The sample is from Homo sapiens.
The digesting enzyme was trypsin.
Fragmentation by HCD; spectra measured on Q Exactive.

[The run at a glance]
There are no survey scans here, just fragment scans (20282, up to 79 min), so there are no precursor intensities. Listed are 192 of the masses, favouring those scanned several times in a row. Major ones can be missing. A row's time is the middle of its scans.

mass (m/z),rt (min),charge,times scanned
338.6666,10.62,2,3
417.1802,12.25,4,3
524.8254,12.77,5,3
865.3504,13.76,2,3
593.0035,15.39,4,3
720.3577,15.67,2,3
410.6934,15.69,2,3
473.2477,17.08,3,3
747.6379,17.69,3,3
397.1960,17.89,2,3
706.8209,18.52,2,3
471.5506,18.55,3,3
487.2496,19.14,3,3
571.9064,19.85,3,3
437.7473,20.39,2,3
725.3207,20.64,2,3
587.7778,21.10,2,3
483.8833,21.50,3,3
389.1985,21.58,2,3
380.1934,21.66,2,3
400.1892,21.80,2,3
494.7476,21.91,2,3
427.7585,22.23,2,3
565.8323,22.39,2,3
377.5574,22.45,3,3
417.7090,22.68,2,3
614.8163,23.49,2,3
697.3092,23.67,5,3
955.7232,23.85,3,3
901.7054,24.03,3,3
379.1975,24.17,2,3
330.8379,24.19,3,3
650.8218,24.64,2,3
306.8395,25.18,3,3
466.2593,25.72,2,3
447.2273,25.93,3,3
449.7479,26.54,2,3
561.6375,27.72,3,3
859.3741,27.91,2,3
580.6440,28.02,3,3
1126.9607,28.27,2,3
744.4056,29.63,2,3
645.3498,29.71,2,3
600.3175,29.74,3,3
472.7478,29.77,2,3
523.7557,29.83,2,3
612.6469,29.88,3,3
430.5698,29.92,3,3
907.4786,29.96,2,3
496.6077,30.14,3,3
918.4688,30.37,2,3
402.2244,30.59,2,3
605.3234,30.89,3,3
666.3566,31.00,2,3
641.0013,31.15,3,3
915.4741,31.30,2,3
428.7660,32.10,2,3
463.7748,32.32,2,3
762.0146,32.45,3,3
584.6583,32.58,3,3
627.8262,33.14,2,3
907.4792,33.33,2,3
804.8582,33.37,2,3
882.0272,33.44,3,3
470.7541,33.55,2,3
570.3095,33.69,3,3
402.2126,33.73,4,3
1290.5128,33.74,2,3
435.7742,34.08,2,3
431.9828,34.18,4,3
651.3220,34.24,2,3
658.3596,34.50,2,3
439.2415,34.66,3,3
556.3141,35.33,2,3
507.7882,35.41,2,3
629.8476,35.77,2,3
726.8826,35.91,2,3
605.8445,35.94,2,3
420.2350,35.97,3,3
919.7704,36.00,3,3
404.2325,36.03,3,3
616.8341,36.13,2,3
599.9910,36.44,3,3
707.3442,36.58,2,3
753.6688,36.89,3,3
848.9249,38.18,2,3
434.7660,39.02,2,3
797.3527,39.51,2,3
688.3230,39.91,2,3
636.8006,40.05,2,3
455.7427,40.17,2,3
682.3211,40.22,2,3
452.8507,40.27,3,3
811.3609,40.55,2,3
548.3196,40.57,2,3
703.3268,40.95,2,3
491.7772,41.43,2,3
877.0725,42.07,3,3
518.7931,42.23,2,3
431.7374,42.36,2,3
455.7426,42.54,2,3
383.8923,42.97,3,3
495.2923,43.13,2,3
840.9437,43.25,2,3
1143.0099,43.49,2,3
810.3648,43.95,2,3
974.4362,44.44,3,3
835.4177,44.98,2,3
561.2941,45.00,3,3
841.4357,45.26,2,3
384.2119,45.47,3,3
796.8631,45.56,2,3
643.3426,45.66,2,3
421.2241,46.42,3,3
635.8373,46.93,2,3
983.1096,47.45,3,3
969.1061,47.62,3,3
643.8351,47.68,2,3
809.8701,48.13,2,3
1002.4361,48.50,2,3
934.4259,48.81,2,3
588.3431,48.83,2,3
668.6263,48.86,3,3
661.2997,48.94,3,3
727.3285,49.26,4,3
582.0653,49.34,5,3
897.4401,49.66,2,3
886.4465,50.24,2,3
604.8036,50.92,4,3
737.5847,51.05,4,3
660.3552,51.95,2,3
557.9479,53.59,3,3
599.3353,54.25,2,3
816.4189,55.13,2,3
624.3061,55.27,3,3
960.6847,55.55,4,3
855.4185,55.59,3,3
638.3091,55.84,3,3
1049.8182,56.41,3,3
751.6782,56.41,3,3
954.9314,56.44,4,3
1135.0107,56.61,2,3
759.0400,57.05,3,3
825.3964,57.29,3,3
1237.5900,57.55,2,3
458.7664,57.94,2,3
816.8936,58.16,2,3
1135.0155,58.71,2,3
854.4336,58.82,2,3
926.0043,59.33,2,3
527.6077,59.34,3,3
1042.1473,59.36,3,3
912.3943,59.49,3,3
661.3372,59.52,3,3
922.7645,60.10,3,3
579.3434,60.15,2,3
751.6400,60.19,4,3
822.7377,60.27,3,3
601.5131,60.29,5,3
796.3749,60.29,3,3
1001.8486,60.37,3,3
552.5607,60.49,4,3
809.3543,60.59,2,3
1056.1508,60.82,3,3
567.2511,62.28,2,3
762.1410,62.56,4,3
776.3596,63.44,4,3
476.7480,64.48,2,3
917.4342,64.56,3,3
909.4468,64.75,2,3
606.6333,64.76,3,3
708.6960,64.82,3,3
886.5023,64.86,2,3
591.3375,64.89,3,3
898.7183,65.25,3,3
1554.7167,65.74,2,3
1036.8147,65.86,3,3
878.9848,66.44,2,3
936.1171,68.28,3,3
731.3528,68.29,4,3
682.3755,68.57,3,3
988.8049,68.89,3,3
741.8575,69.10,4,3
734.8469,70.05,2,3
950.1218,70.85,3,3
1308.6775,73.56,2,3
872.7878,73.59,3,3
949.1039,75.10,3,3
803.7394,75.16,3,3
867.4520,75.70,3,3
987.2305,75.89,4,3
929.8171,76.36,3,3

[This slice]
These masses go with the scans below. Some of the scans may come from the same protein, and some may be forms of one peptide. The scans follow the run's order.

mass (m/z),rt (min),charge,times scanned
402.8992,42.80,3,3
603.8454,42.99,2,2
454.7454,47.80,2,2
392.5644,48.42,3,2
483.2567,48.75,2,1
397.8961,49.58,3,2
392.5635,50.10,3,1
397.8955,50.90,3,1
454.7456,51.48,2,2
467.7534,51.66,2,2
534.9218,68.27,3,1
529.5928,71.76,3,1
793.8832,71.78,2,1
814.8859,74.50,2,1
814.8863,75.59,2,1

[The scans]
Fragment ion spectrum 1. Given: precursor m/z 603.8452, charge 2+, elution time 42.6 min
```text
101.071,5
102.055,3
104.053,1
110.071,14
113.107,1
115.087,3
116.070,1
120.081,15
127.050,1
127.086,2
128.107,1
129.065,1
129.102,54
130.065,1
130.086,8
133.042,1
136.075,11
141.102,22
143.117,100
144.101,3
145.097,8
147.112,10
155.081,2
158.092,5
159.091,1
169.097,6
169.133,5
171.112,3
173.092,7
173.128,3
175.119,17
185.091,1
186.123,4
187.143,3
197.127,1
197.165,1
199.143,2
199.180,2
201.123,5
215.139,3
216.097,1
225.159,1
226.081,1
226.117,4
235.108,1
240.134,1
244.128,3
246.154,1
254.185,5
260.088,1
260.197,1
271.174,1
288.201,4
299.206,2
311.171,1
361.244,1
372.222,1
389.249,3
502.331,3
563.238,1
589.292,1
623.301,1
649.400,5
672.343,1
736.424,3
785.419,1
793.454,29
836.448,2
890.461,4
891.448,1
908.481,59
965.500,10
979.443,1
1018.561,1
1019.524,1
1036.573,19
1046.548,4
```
Sequence: (cam)-IKDGSFITLR
Probability correct: 85%
Protein: Basic helix-loop-helix ARNT-like protein 1 (BMAL1, O00327)
Fragment annotation: imm F = 120.081, a1 = 143.117, y1-17 = 158.092, b1 = 171.112, y1 = 175.119, internal-IT-28 = 187.143, internal-IT-18 = 197.127, internal-IT = 215.139, internal-SF = 235.108, internal-KD = 244.128, internal-DGS = 260.088, y2-17 = 271.174, y2 = 288.201, b2 = 299.206, y3-17 = 372.222, y3 = 389.249, y4 = 502.331, y5 = 649.400, y7 = 793.454, y8-18 = 890.461, y8-17 = 891.448, y8 = 908.481, y9-18 = 1018.561, y9 = 1036.573

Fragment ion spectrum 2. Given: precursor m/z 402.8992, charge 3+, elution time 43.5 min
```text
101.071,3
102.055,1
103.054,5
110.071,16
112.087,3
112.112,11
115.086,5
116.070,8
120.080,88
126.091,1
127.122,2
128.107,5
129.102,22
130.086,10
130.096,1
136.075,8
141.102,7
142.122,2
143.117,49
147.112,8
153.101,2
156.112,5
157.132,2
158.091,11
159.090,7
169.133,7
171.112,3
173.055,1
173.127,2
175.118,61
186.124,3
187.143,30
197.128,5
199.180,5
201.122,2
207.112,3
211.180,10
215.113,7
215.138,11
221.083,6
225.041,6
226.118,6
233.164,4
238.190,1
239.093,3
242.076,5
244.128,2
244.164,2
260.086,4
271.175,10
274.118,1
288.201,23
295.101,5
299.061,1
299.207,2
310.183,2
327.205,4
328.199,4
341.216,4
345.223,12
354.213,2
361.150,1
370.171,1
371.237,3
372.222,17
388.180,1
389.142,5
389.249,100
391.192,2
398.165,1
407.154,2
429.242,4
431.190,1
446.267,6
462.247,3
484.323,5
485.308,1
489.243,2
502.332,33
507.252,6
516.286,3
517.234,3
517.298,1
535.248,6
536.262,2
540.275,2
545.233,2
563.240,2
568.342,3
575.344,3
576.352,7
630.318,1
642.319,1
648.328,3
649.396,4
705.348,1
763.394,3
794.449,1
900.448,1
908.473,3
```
Same neutral mass as scan 1, at another charge. Recurring here: that scan's b1, b2, y1, y2, y3, y4, y5 and y8.
Sequence: (cam)-IKDGSFITLR
Probability correct: 75%
Close rivals: IK(cam)DGSFITLR, probability 15%
Positional isomers that this scan does not fully resolve.
Protein: Basic helix-loop-helix ARNT-like protein 1 (BMAL1, O00327)
Fragment annotation under the best match: imm R-17 = 112.087, imm F = 120.080, b2-18^2+ = 141.102, a1 = 143.117, y1-17 = 158.091, b1 = 171.112, internal-DG = 173.055, y1 = 175.118, y3-18^2+ = 186.124, internal-IT-28 = 187.143, internal-IT-18 = 197.128, internal-IT = 215.138, internal-DGS-18 = 242.076, internal-KD = 244.128, internal-DGS = 260.086, y2-17 = 271.175, y2 = 288.201, b2 = 299.207, y3-18 = 371.237, y3-17 = 372.222, internal-KDGS = 388.180, y3 = 389.249, internal-DGSF = 407.154, y4-18 = 484.323, y4-17 = 485.308, y4 = 502.332, b5-18 = 540.275, y5 = 649.396, b6 = 705.348, y8 = 908.473

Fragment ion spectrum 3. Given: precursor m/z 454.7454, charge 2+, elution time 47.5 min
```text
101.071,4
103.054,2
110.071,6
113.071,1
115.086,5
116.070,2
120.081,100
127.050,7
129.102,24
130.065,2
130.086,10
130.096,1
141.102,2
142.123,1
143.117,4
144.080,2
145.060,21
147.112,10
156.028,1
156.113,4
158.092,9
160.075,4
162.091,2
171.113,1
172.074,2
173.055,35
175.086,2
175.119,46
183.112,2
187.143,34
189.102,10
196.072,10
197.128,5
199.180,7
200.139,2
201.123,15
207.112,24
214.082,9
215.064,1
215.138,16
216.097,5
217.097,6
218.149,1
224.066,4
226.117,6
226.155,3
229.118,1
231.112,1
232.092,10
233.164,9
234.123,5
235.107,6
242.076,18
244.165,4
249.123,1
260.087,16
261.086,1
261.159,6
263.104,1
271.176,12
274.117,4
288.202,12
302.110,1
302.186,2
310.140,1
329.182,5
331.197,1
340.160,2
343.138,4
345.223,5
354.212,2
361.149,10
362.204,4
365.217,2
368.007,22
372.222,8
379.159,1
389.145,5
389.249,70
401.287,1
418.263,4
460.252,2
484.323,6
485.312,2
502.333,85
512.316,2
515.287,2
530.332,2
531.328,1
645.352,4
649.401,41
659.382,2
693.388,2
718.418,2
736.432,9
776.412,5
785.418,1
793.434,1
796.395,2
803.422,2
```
Against scan 1, the neutral mass is about 298.20 Da lighter. Shared peaks include that scan's y1, y2, y3, y4 and y5.
Sequence: DGSFITLR
Probability correct: 99%
Protein: Basic helix-loop-helix ARNT-like protein 1 (BMAL1, O00327)
Fragment annotation: imm F = 120.081, a2 = 145.060, y1-17 = 158.092, b2 = 173.055, y1 = 175.119, internal-IT-28 = 187.143, internal-IT-18 = 197.128, internal-SF-28 = 207.112, internal-IT = 215.138, internal-SF-18 = 217.097, a3 = 232.092, internal-FI-28 = 233.164, internal-SF = 235.107, b3-18 = 242.076, b3 = 260.087, internal-FI = 261.159, y2-17 = 271.176, y2 = 288.202, internal-FIT = 362.204, y3-17 = 372.222, b4-18 = 389.145, y3 = 389.249, y4-18 = 484.323, y4-17 = 485.312, y4 = 502.333, y5 = 649.401, y6-18 = 718.418, y6 = 736.432

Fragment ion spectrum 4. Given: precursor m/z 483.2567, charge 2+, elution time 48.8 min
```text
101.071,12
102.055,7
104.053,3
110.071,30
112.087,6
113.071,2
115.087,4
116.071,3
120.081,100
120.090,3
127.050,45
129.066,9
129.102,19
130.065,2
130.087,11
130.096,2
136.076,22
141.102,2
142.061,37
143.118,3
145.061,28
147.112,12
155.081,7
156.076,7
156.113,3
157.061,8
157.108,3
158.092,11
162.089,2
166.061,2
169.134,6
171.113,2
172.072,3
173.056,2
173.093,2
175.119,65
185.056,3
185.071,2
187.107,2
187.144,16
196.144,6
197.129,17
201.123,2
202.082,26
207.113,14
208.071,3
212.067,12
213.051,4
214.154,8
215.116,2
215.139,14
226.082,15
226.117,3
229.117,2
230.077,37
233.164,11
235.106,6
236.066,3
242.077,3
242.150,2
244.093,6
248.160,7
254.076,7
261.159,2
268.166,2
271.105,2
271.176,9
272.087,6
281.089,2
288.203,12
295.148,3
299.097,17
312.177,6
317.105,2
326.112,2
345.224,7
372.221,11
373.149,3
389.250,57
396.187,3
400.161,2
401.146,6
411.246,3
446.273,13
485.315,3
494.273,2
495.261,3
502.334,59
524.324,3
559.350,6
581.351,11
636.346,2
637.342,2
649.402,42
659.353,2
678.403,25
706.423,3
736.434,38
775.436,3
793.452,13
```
Compared with scan 3, the neutral mass is about 57.02 Da heavier. Shared peaks include that scan's y1, y2, y3, y4, y5 and y6. Moved by the same mass: that scan's b2 to 230.077, b3 to 317.105.
Sequence: D(cam)GSFITLR
Probability correct: 60%
Close rivals: (cam)-DGSFITLR, probability 30%
Positional isomers that this scan does not fully resolve.
Protein: Basic helix-loop-helix ARNT-like protein 1 (BMAL1, O00327)
Fragment annotation under the best match: imm R-17 = 112.087, imm F = 120.081, a1 = 145.061, y1-18 = 157.108, y1-17 = 158.092, y1 = 175.119, internal-IT-28 = 187.144, internal-IT-18 = 197.129, a2 = 202.082, internal-SF-28 = 207.113, b2-18 = 212.067, internal-IT = 215.139, b2 = 230.077, internal-FI-28 = 233.164, internal-SF = 235.106, internal-FI = 261.159, y2-17 = 271.176, y2 = 288.203, b3-18 = 299.097, b3 = 317.105, y3-17 = 372.221, y3 = 389.250, y4 = 502.334, y5 = 649.402, y6 = 736.434, y7 = 793.452

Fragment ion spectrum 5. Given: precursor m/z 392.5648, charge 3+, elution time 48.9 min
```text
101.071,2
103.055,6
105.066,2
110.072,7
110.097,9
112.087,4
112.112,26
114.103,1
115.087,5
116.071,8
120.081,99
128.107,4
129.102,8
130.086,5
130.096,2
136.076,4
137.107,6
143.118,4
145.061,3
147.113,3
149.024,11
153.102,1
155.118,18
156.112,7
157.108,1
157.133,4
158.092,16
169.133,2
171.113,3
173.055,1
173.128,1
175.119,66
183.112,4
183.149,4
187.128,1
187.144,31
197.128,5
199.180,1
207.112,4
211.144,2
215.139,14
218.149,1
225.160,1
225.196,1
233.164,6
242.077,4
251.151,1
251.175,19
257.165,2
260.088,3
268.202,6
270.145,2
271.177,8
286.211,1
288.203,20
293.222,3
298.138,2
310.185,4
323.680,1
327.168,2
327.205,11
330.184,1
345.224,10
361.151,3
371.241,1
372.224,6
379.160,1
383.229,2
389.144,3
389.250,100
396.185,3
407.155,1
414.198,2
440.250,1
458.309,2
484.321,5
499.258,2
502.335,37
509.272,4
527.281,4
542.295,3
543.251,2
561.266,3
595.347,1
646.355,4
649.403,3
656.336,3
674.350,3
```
Relative to scan 1, the neutral mass is about 31.00 Da lighter. Recurring here: that scan's y1, y2, y3, y4 and y5. Shifted by that mass: scan 1's b2 to 268.202.
Sequence: (+26)-IKDGSFITLR
Probability correct: 85%
Protein: Basic helix-loop-helix ARNT-like protein 1 (BMAL1, O00327)
Fragment annotation: imm R-17 = 112.087, a1 = 112.112, imm F = 120.081, internal-GS = 145.061, y1-18 = 157.108, y1-17 = 158.092, internal-DG = 173.055, y1 = 175.119, b3-18^2+ = 183.112, internal-IT-28 = 187.144, internal-IT-18 = 197.128, internal-IT = 215.139, internal-DGS-18 = 242.077, b2-17 = 251.175, internal-DGS = 260.088, b2 = 268.202, y2-17 = 271.177, y2 = 288.203, y3-18 = 371.241, y3-17 = 372.224, b3 = 383.229, y3 = 389.250, internal-DGSF = 407.155, b4 = 440.250, y4-18 = 484.321, y4 = 502.335, b5-18 = 509.272, b5 = 527.281, a6 = 646.355, y5 = 649.403, b6-18 = 656.336, b6 = 674.350

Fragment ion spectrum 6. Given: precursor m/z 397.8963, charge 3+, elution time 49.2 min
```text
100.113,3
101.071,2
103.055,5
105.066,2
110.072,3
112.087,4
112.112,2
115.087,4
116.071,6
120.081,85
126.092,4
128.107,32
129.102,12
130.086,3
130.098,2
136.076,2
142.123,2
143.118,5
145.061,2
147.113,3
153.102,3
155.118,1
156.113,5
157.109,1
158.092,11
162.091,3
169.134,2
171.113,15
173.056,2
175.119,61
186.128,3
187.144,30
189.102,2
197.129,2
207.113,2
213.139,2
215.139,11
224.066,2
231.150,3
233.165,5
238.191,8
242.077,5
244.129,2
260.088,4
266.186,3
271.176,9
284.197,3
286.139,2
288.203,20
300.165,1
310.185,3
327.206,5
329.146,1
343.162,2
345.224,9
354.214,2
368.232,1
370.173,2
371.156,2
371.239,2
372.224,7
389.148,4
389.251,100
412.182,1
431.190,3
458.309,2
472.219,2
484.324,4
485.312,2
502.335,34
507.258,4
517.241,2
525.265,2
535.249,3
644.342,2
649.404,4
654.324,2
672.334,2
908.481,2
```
Against scan 1, this peptide measures about 15.01 Da lighter. The peaks in common include that scan's y1, y2, y3, y4, y5 and y8. Shifted by that mass: scan 1's b2 to 284.197.
Sequence: (ac)-IKDGSFITLR
Probability correct: 85%
Close rivals: IK(ac)DGSFITLR, probability 5%
Positional isomers that this scan does not fully resolve.
Protein: Basic helix-loop-helix ARNT-like protein 1 (BMAL1, O00327)
Fragment annotation under the best match: imm R-17 = 112.087, imm F = 120.081, a1 = 128.107, internal-GS = 145.061, y1-18 = 157.109, y1-17 = 158.092, internal-DG = 173.056, y1 = 175.119, internal-IT-28 = 187.144, internal-IT-18 = 197.129, internal-IT = 215.139, internal-DGS-18 = 242.077, internal-KD = 244.129, internal-DGS = 260.088, b2-18 = 266.186, y2-17 = 271.176, b2 = 284.197, y2 = 288.203, y3-18 = 371.239, y3-17 = 372.224, y3 = 389.251, y4-18 = 484.324, y4-17 = 485.312, y4 = 502.335, b5-18 = 525.265, y5 = 649.404, b6-18 = 672.334, y8 = 908.481

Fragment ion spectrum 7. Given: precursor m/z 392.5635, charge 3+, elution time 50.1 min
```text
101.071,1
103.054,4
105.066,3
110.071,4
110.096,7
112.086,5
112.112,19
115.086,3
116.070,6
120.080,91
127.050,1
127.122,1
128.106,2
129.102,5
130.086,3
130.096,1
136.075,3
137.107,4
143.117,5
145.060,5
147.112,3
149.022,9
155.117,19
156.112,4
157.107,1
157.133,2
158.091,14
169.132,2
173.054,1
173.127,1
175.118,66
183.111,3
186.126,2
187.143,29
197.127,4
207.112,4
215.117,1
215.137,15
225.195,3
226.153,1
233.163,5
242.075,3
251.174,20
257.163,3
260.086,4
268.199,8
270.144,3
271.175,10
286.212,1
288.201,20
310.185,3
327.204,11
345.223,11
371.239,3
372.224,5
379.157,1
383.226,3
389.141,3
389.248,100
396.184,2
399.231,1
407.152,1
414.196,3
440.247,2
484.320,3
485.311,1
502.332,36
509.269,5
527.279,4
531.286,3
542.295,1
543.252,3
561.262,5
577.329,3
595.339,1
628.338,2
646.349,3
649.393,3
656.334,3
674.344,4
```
The same precursor as scan 5. Recurring here: scan 5's b4, b5, b6, y1, y2, y3, y4 and y5.
Sequence: (+26)-IKDGSFITLR
Probability correct: 85%
Protein: Basic helix-loop-helix ARNT-like protein 1 (BMAL1, O00327)
Fragment annotation: imm R-17 = 112.086, a1 = 112.112, imm F = 120.080, internal-GS-18 = 127.050, internal-GS = 145.060, y1-18 = 157.107, y1-17 = 158.091, internal-DG = 173.054, y1 = 175.118, b3-18^2+ = 183.111, internal-IT-28 = 187.143, internal-IT-18 = 197.127, internal-IT = 215.137, internal-DGS-18 = 242.075, b2-17 = 251.174, internal-DGS = 260.086, b2 = 268.199, y2-17 = 271.175, y2 = 288.201, y3-18 = 371.239, y3-17 = 372.224, b3 = 383.226, y3 = 389.248, internal-DGSF = 407.152, b4 = 440.247, y4-18 = 484.320, y4 = 502.332, b5-18 = 509.269, b5 = 527.279, a6 = 646.349, y5 = 649.393, b6-18 = 656.334, b6 = 674.344

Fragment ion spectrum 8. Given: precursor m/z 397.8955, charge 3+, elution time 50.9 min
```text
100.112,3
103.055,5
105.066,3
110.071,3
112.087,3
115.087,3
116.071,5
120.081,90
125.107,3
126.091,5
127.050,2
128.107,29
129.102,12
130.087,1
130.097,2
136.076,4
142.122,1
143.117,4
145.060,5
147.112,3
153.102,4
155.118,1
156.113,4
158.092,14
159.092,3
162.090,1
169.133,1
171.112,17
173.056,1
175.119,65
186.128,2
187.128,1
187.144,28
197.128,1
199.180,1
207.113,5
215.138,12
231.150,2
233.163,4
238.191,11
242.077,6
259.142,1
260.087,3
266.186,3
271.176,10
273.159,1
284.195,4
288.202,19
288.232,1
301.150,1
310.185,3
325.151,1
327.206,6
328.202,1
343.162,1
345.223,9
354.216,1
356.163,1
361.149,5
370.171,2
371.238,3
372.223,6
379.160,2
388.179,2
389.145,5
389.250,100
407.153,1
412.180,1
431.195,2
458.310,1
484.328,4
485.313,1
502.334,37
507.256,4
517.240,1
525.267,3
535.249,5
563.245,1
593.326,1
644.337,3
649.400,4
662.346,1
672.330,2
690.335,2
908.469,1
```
Same precursor as scan 6, but 2 min later. Shared peaks include that scan's b2, y1, y2, y3, y4, y5 and y8.
Sequence: (ac)-IKDGSFITLR
Probability correct: 75%
Close rivals: IK(ac)DGSFITLR, probability 15%
Positional isomers that this scan does not fully resolve.
Protein: Basic helix-loop-helix ARNT-like protein 1 (BMAL1, O00327)
Fragment annotation under the best match: imm R-17 = 112.087, imm F = 120.081, internal-GS-18 = 127.050, a1 = 128.107, internal-GS = 145.060, y1-17 = 158.092, internal-DG = 173.056, y1 = 175.119, internal-IT-28 = 187.144, internal-IT-18 = 197.128, internal-IT = 215.138, internal-DGS-18 = 242.077, internal-DGS = 260.087, b2-18 = 266.186, y2-17 = 271.176, b2 = 284.195, y2 = 288.202, internal-KDG = 301.150, y3-18 = 371.238, y3-17 = 372.223, internal-KDGS = 388.179, y3 = 389.250, internal-DGSF = 407.153, y4-18 = 484.328, y4-17 = 485.313, y4 = 502.334, b5-18 = 525.267, y5 = 649.400, a6 = 662.346, b6-18 = 672.330, b6 = 690.335, y8 = 908.469

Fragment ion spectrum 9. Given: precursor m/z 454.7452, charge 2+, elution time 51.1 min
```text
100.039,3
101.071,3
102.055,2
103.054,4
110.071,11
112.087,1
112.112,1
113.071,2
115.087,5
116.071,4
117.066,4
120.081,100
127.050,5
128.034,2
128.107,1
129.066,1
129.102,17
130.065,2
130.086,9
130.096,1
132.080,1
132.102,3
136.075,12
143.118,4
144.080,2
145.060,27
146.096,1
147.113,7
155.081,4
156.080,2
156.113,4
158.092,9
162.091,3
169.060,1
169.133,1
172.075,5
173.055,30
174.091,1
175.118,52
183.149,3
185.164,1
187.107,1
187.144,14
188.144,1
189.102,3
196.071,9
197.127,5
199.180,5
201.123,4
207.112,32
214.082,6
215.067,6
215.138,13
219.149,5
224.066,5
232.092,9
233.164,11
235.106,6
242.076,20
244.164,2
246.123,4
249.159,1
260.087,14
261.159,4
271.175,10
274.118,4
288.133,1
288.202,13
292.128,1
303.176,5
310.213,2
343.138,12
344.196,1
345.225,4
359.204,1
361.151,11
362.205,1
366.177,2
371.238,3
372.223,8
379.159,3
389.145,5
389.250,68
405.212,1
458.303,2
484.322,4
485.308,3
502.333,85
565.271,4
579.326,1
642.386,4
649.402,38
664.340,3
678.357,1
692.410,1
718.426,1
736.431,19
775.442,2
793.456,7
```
Same precursor as scan 3, but 4 min later. Recurring here: that scan's b2, b3, y1, y2, y3, y4, y5 and y6.
Sequence: DGSFITLR
Probability correct: 99%
Protein: Basic helix-loop-helix ARNT-like protein 1 (BMAL1, O00327)
Fragment annotation: imm R-17 = 112.087, imm F = 120.081, a2 = 145.060, y1-17 = 158.092, b2 = 173.055, y1 = 175.118, internal-IT-28 = 187.144, internal-IT-28 isotope = 188.144, internal-IT-18 = 197.127, internal-SF-28 = 207.112, internal-IT = 215.138, a3 = 232.092, internal-FI-28 = 233.164, internal-SF = 235.106, b3-18 = 242.076, b3 = 260.087, internal-FI = 261.159, y2-17 = 271.175, internal-GSF-18 = 274.118, y2 = 288.202, internal-GSF = 292.128, internal-FIT-18 = 344.196, internal-FIT = 362.205, y3-18 = 371.238, y3-17 = 372.223, b4-18 = 389.145, y3 = 389.250, internal-GSFI = 405.212, y4-18 = 484.322, y4-17 = 485.308, y4 = 502.333, y5 = 649.402, y6-18 = 718.426, y6 = 736.431, y7-18 = 775.442, y7 = 793.456

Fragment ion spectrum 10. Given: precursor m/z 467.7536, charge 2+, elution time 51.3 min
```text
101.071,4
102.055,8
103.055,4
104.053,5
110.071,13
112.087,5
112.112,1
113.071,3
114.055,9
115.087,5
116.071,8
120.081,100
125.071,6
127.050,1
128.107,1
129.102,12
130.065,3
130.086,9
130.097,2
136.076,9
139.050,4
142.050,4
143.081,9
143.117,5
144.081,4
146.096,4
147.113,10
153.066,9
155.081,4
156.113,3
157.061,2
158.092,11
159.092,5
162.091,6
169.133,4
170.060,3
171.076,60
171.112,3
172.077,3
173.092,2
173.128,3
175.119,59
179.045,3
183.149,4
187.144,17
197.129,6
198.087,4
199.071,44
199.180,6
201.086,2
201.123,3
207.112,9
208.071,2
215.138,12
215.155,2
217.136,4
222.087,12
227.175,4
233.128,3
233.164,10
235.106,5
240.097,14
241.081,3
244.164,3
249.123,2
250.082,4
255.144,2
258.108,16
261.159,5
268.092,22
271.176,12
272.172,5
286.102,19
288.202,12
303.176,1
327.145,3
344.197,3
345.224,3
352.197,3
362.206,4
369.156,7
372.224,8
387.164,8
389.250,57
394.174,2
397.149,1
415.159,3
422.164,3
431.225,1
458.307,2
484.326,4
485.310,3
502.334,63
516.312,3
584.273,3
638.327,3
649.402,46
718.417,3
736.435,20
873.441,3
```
Compared with scan 3, this peptide measures about 26.02 Da heavier. Recurring here: that scan's y1, y2, y3, y4, y5 and y6. Moved by the same mass: that scan's b2 to 199.071, b3 to 286.102.
Sequence: (+26)-DGSFITLR
Probability correct: 90%
Protein: Basic helix-loop-helix ARNT-like protein 1 (BMAL1, O00327)
Fragment annotation: imm R-17 = 112.087, a1 = 114.055, imm F = 120.081, b1 = 142.050, y1-17 = 158.092, a2 = 171.076, y1 = 175.119, internal-IT-28 = 187.144, internal-IT-18 = 197.129, b2 = 199.071, internal-SF-28 = 207.112, internal-IT = 215.138, internal-FI-28 = 233.164, internal-SF = 235.106, a3 = 258.108, internal-FI = 261.159, b3-18 = 268.092, y2-17 = 271.176, b3 = 286.102, y2 = 288.202, internal-FIT-18 = 344.197, internal-FIT = 362.206, y3-17 = 372.224, y3 = 389.250, b4-18 = 415.159, y4-18 = 484.326, y4-17 = 485.310, y4 = 502.334, y5 = 649.402, y6-18 = 718.417, y6 = 736.435

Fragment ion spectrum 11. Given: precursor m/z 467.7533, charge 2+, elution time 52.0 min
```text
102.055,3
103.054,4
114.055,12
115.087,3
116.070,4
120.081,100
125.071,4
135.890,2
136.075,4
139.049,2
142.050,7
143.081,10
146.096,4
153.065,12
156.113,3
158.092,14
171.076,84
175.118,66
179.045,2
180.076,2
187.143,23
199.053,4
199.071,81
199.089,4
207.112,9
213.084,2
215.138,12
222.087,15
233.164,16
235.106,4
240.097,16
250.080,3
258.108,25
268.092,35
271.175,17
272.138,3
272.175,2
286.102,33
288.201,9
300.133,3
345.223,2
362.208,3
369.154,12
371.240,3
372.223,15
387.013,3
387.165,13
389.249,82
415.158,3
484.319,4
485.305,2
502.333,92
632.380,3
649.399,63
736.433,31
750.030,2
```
Same precursor as scan 10. Shared peaks include that scan's b2, b3, y1, y2, y3, y4, y5 and y6.
Sequence: (+26)-DGSFITLR
Probability correct: 90%
Protein: Basic helix-loop-helix ARNT-like protein 1 (BMAL1, O00327)
Fragment annotation: a1 = 114.055, imm F = 120.081, b1 = 142.050, y1-17 = 158.092, a2 = 171.076, y1 = 175.118, internal-IT-28 = 187.143, b2 = 199.071, internal-SF-28 = 207.112, internal-IT = 215.138, internal-SF = 235.106, a3 = 258.108, b3-18 = 268.092, y2-17 = 271.175, b3 = 286.102, y2 = 288.201, internal-FIT = 362.208, y3-18 = 371.240, y3-17 = 372.223, y3 = 389.249, b4-18 = 415.158, y4-18 = 484.319, y4-17 = 485.305, y4 = 502.333, y5-17 = 632.380, y5 = 649.399, y6 = 736.433

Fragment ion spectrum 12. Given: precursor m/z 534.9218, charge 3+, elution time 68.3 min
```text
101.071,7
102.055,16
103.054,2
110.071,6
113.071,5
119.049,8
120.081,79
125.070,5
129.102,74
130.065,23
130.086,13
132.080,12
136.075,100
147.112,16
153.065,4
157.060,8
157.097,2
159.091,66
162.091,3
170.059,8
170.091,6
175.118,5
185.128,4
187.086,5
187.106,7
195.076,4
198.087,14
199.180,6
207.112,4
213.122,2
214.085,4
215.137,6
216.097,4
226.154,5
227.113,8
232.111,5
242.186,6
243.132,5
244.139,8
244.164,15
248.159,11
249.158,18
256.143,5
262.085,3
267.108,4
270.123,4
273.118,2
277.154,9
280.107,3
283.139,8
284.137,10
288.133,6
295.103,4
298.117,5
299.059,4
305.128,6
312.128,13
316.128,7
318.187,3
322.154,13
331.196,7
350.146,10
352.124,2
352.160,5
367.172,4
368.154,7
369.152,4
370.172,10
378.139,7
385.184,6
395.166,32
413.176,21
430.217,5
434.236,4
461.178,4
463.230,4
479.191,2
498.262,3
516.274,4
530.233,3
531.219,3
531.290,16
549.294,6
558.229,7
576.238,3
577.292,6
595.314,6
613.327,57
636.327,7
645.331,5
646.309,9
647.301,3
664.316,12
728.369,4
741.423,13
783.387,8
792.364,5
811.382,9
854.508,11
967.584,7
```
Sequence: SRWFSFM(ox)NPWTK
Probability correct: 99%
Protein: Basic helix-loop-helix ARNT-like protein 1 (BMAL1, O00327)
Fragment annotation: imm F = 120.081, y1-18 = 129.102, y1-17 = 130.086, y1 = 147.112, imm W = 159.091, b2-17 = 227.113, b2 = 244.139, y2 = 248.159, internal-PWT-18 = 367.172, internal-PWT = 385.184, b3 = 430.217, y3 = 434.236, y4 = 531.290, y5 = 645.331, b5-18 = 646.309, b5 = 664.316, y6-64 = 728.369, a6 = 783.387, y6 = 792.364, b6 = 811.382

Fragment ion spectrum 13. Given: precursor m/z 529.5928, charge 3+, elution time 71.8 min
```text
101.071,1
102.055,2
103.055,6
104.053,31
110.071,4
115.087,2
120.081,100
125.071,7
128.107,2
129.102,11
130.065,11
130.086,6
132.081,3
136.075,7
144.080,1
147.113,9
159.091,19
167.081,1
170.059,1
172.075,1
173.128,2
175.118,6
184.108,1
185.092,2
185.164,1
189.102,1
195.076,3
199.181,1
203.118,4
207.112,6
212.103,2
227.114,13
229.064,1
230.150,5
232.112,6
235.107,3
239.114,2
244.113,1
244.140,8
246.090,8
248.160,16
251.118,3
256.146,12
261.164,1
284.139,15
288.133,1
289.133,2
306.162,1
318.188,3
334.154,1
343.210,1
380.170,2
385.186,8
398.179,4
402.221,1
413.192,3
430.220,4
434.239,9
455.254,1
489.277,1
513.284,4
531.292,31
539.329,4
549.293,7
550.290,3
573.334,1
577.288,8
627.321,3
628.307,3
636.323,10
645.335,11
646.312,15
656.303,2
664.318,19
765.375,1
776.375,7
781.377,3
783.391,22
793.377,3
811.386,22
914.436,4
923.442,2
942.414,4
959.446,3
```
Relative to scan 12, the neutral mass is about 15.99 Da lighter. Shared peaks include scan 12's b3, b5, b6, y1, y2, y3, y4 and y5. Moved by the same mass: that scan's y6 to 776.375.
Sequence: SRWFSFMNPWTK
Probability correct: 99%
Protein: Basic helix-loop-helix ARNT-like protein 1 (BMAL1, O00327)
Fragment annotation: imm M = 104.053, imm F = 120.081, y1-18 = 129.102, y1-17 = 130.086, y1 = 147.113, imm W = 159.091, internal-NP-28 = 184.108, internal-FS-28 = 207.112, internal-NP = 212.103, b2-17 = 227.114, y2-18 = 230.150, internal-FS = 235.107, b2 = 244.140, internal-MN = 246.090, y2 = 248.160, internal-PW-28 = 256.146, internal-PW = 284.139, internal-WT = 288.133, internal-WF-28 = 306.162, internal-WF = 334.154, internal-PWT = 385.186, internal-NPW = 398.179, a3 = 402.221, b3-17 = 413.192, b3 = 430.220, y3 = 434.239, y4-18 = 513.284, y4 = 531.292, a4 = 549.293, b4 = 577.288, y5-18 = 627.321, y5-17 = 628.307, a5 = 636.323, y5 = 645.335, b5-18 = 646.312, b5 = 664.318, y6 = 776.375, a6 = 783.391, b6-18 = 793.377, b6 = 811.386, y7 = 923.442

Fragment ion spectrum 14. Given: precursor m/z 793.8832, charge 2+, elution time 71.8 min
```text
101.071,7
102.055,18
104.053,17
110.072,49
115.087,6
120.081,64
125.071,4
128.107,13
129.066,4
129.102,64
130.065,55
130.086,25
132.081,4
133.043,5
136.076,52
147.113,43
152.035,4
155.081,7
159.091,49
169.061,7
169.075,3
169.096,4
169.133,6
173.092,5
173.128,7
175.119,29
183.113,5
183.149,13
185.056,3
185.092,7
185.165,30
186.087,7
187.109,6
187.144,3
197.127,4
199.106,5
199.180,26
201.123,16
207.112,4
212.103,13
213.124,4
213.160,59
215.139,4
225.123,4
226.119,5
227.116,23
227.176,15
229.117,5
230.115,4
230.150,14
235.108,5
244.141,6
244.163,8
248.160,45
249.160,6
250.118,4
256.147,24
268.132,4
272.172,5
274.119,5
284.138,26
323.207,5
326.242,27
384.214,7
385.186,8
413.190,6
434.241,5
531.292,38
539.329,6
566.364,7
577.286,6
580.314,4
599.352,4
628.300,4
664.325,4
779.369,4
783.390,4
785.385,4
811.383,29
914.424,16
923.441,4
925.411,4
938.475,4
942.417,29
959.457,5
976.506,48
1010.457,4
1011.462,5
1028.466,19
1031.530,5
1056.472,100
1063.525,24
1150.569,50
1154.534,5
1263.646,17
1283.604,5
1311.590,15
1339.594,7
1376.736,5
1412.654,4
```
Same neutral mass as scan 13, in a different charge state and at about the same time. Recurring here: scan 13's b4, b5, b6, y1, y2, y3, y4 and y7.
Sequence: SRWFSFMNPWTK
Probability correct: 99%
Protein: Basic helix-loop-helix ARNT-like protein 1 (BMAL1, O00327)
Fragment annotation: imm M = 104.053, imm F = 120.081, y1-18 = 129.102, y1-17 = 130.086, y1 = 147.113, imm W = 159.091, b2-17 = 227.116, y2-18 = 230.150, b2 = 244.141, y2 = 248.160, internal-PWT = 385.186, b3-17 = 413.190, y3 = 434.241, y4 = 531.292, b4 = 577.286, y5-17 = 628.300, b5 = 664.325, a6 = 783.390, b6 = 811.383, y7 = 923.441, b7-17 = 925.411, b7 = 942.417, b8 = 1056.472, b10 = 1339.594

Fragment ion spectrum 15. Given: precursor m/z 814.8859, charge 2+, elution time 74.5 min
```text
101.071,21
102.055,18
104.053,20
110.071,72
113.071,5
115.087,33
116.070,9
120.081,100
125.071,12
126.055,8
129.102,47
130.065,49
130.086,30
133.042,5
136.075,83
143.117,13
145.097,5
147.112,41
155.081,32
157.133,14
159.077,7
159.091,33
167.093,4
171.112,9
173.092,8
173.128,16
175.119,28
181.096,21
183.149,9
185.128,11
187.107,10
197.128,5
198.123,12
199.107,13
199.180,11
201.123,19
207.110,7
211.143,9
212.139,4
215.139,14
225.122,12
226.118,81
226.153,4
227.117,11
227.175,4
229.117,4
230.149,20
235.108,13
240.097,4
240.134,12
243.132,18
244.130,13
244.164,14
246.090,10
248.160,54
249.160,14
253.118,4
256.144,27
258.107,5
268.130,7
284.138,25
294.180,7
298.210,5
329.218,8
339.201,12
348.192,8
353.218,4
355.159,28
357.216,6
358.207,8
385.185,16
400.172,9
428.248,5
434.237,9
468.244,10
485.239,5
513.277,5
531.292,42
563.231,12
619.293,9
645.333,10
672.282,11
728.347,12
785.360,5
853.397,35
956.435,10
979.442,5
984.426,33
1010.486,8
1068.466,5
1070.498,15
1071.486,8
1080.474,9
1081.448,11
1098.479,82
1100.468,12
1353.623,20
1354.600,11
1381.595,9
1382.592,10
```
Sequence: no reliable match

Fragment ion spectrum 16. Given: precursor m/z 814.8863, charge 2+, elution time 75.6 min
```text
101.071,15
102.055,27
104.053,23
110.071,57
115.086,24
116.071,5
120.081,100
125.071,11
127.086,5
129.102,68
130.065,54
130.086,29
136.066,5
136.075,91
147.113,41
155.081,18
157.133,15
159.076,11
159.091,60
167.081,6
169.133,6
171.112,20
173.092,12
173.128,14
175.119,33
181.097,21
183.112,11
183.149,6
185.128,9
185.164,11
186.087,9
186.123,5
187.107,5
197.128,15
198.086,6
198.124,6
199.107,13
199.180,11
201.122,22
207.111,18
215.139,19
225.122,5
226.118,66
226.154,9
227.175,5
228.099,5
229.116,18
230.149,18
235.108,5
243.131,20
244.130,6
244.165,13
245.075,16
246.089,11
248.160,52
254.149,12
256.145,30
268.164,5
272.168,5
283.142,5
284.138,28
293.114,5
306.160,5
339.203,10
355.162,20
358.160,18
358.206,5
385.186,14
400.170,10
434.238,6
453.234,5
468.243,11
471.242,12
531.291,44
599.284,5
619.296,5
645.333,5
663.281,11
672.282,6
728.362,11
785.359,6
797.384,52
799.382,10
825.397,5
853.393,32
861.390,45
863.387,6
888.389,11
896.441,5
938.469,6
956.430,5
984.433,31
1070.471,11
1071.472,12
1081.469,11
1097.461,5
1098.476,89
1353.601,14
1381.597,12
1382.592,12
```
Sequence: unidentified

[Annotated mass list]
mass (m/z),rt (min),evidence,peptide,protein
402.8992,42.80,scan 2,(cam)-IKDGSFITLR (site uncertain),BMAL1
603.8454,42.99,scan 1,(cam)-IKDGSFITLR,BMAL1
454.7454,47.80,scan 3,DGSFITLR,BMAL1
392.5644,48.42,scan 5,(+26)-IKDGSFITLR,BMAL1
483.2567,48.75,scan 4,D(cam)GSFITLR (site uncertain),BMAL1
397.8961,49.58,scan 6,(ac)-IKDGSFITLR (site uncertain),BMAL1
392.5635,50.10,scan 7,(+26)-IKDGSFITLR,BMAL1
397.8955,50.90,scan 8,(ac)-IKDGSFITLR (site uncertain),BMAL1
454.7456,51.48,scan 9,DGSFITLR,BMAL1
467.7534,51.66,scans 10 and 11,(+26)-DGSFITLR,BMAL1
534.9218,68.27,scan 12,SRWFSFM(ox)NPWTK,BMAL1
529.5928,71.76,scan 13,SRWFSFMNPWTK,BMAL1
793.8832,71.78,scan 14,SRWFSFMNPWTK,BMAL1
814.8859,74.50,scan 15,unknown,-
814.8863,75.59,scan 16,unknown,-

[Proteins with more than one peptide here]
- Scans 1, 2, 3, 4, 5, 6, 7, 8, 9, 10, 11, 12, 13 and 14: 3 peptides of Basic helix-loop-helix ARNT-like protein 1 (BMAL1, O00327). These scans cover residues 408-429 of its 626 residues.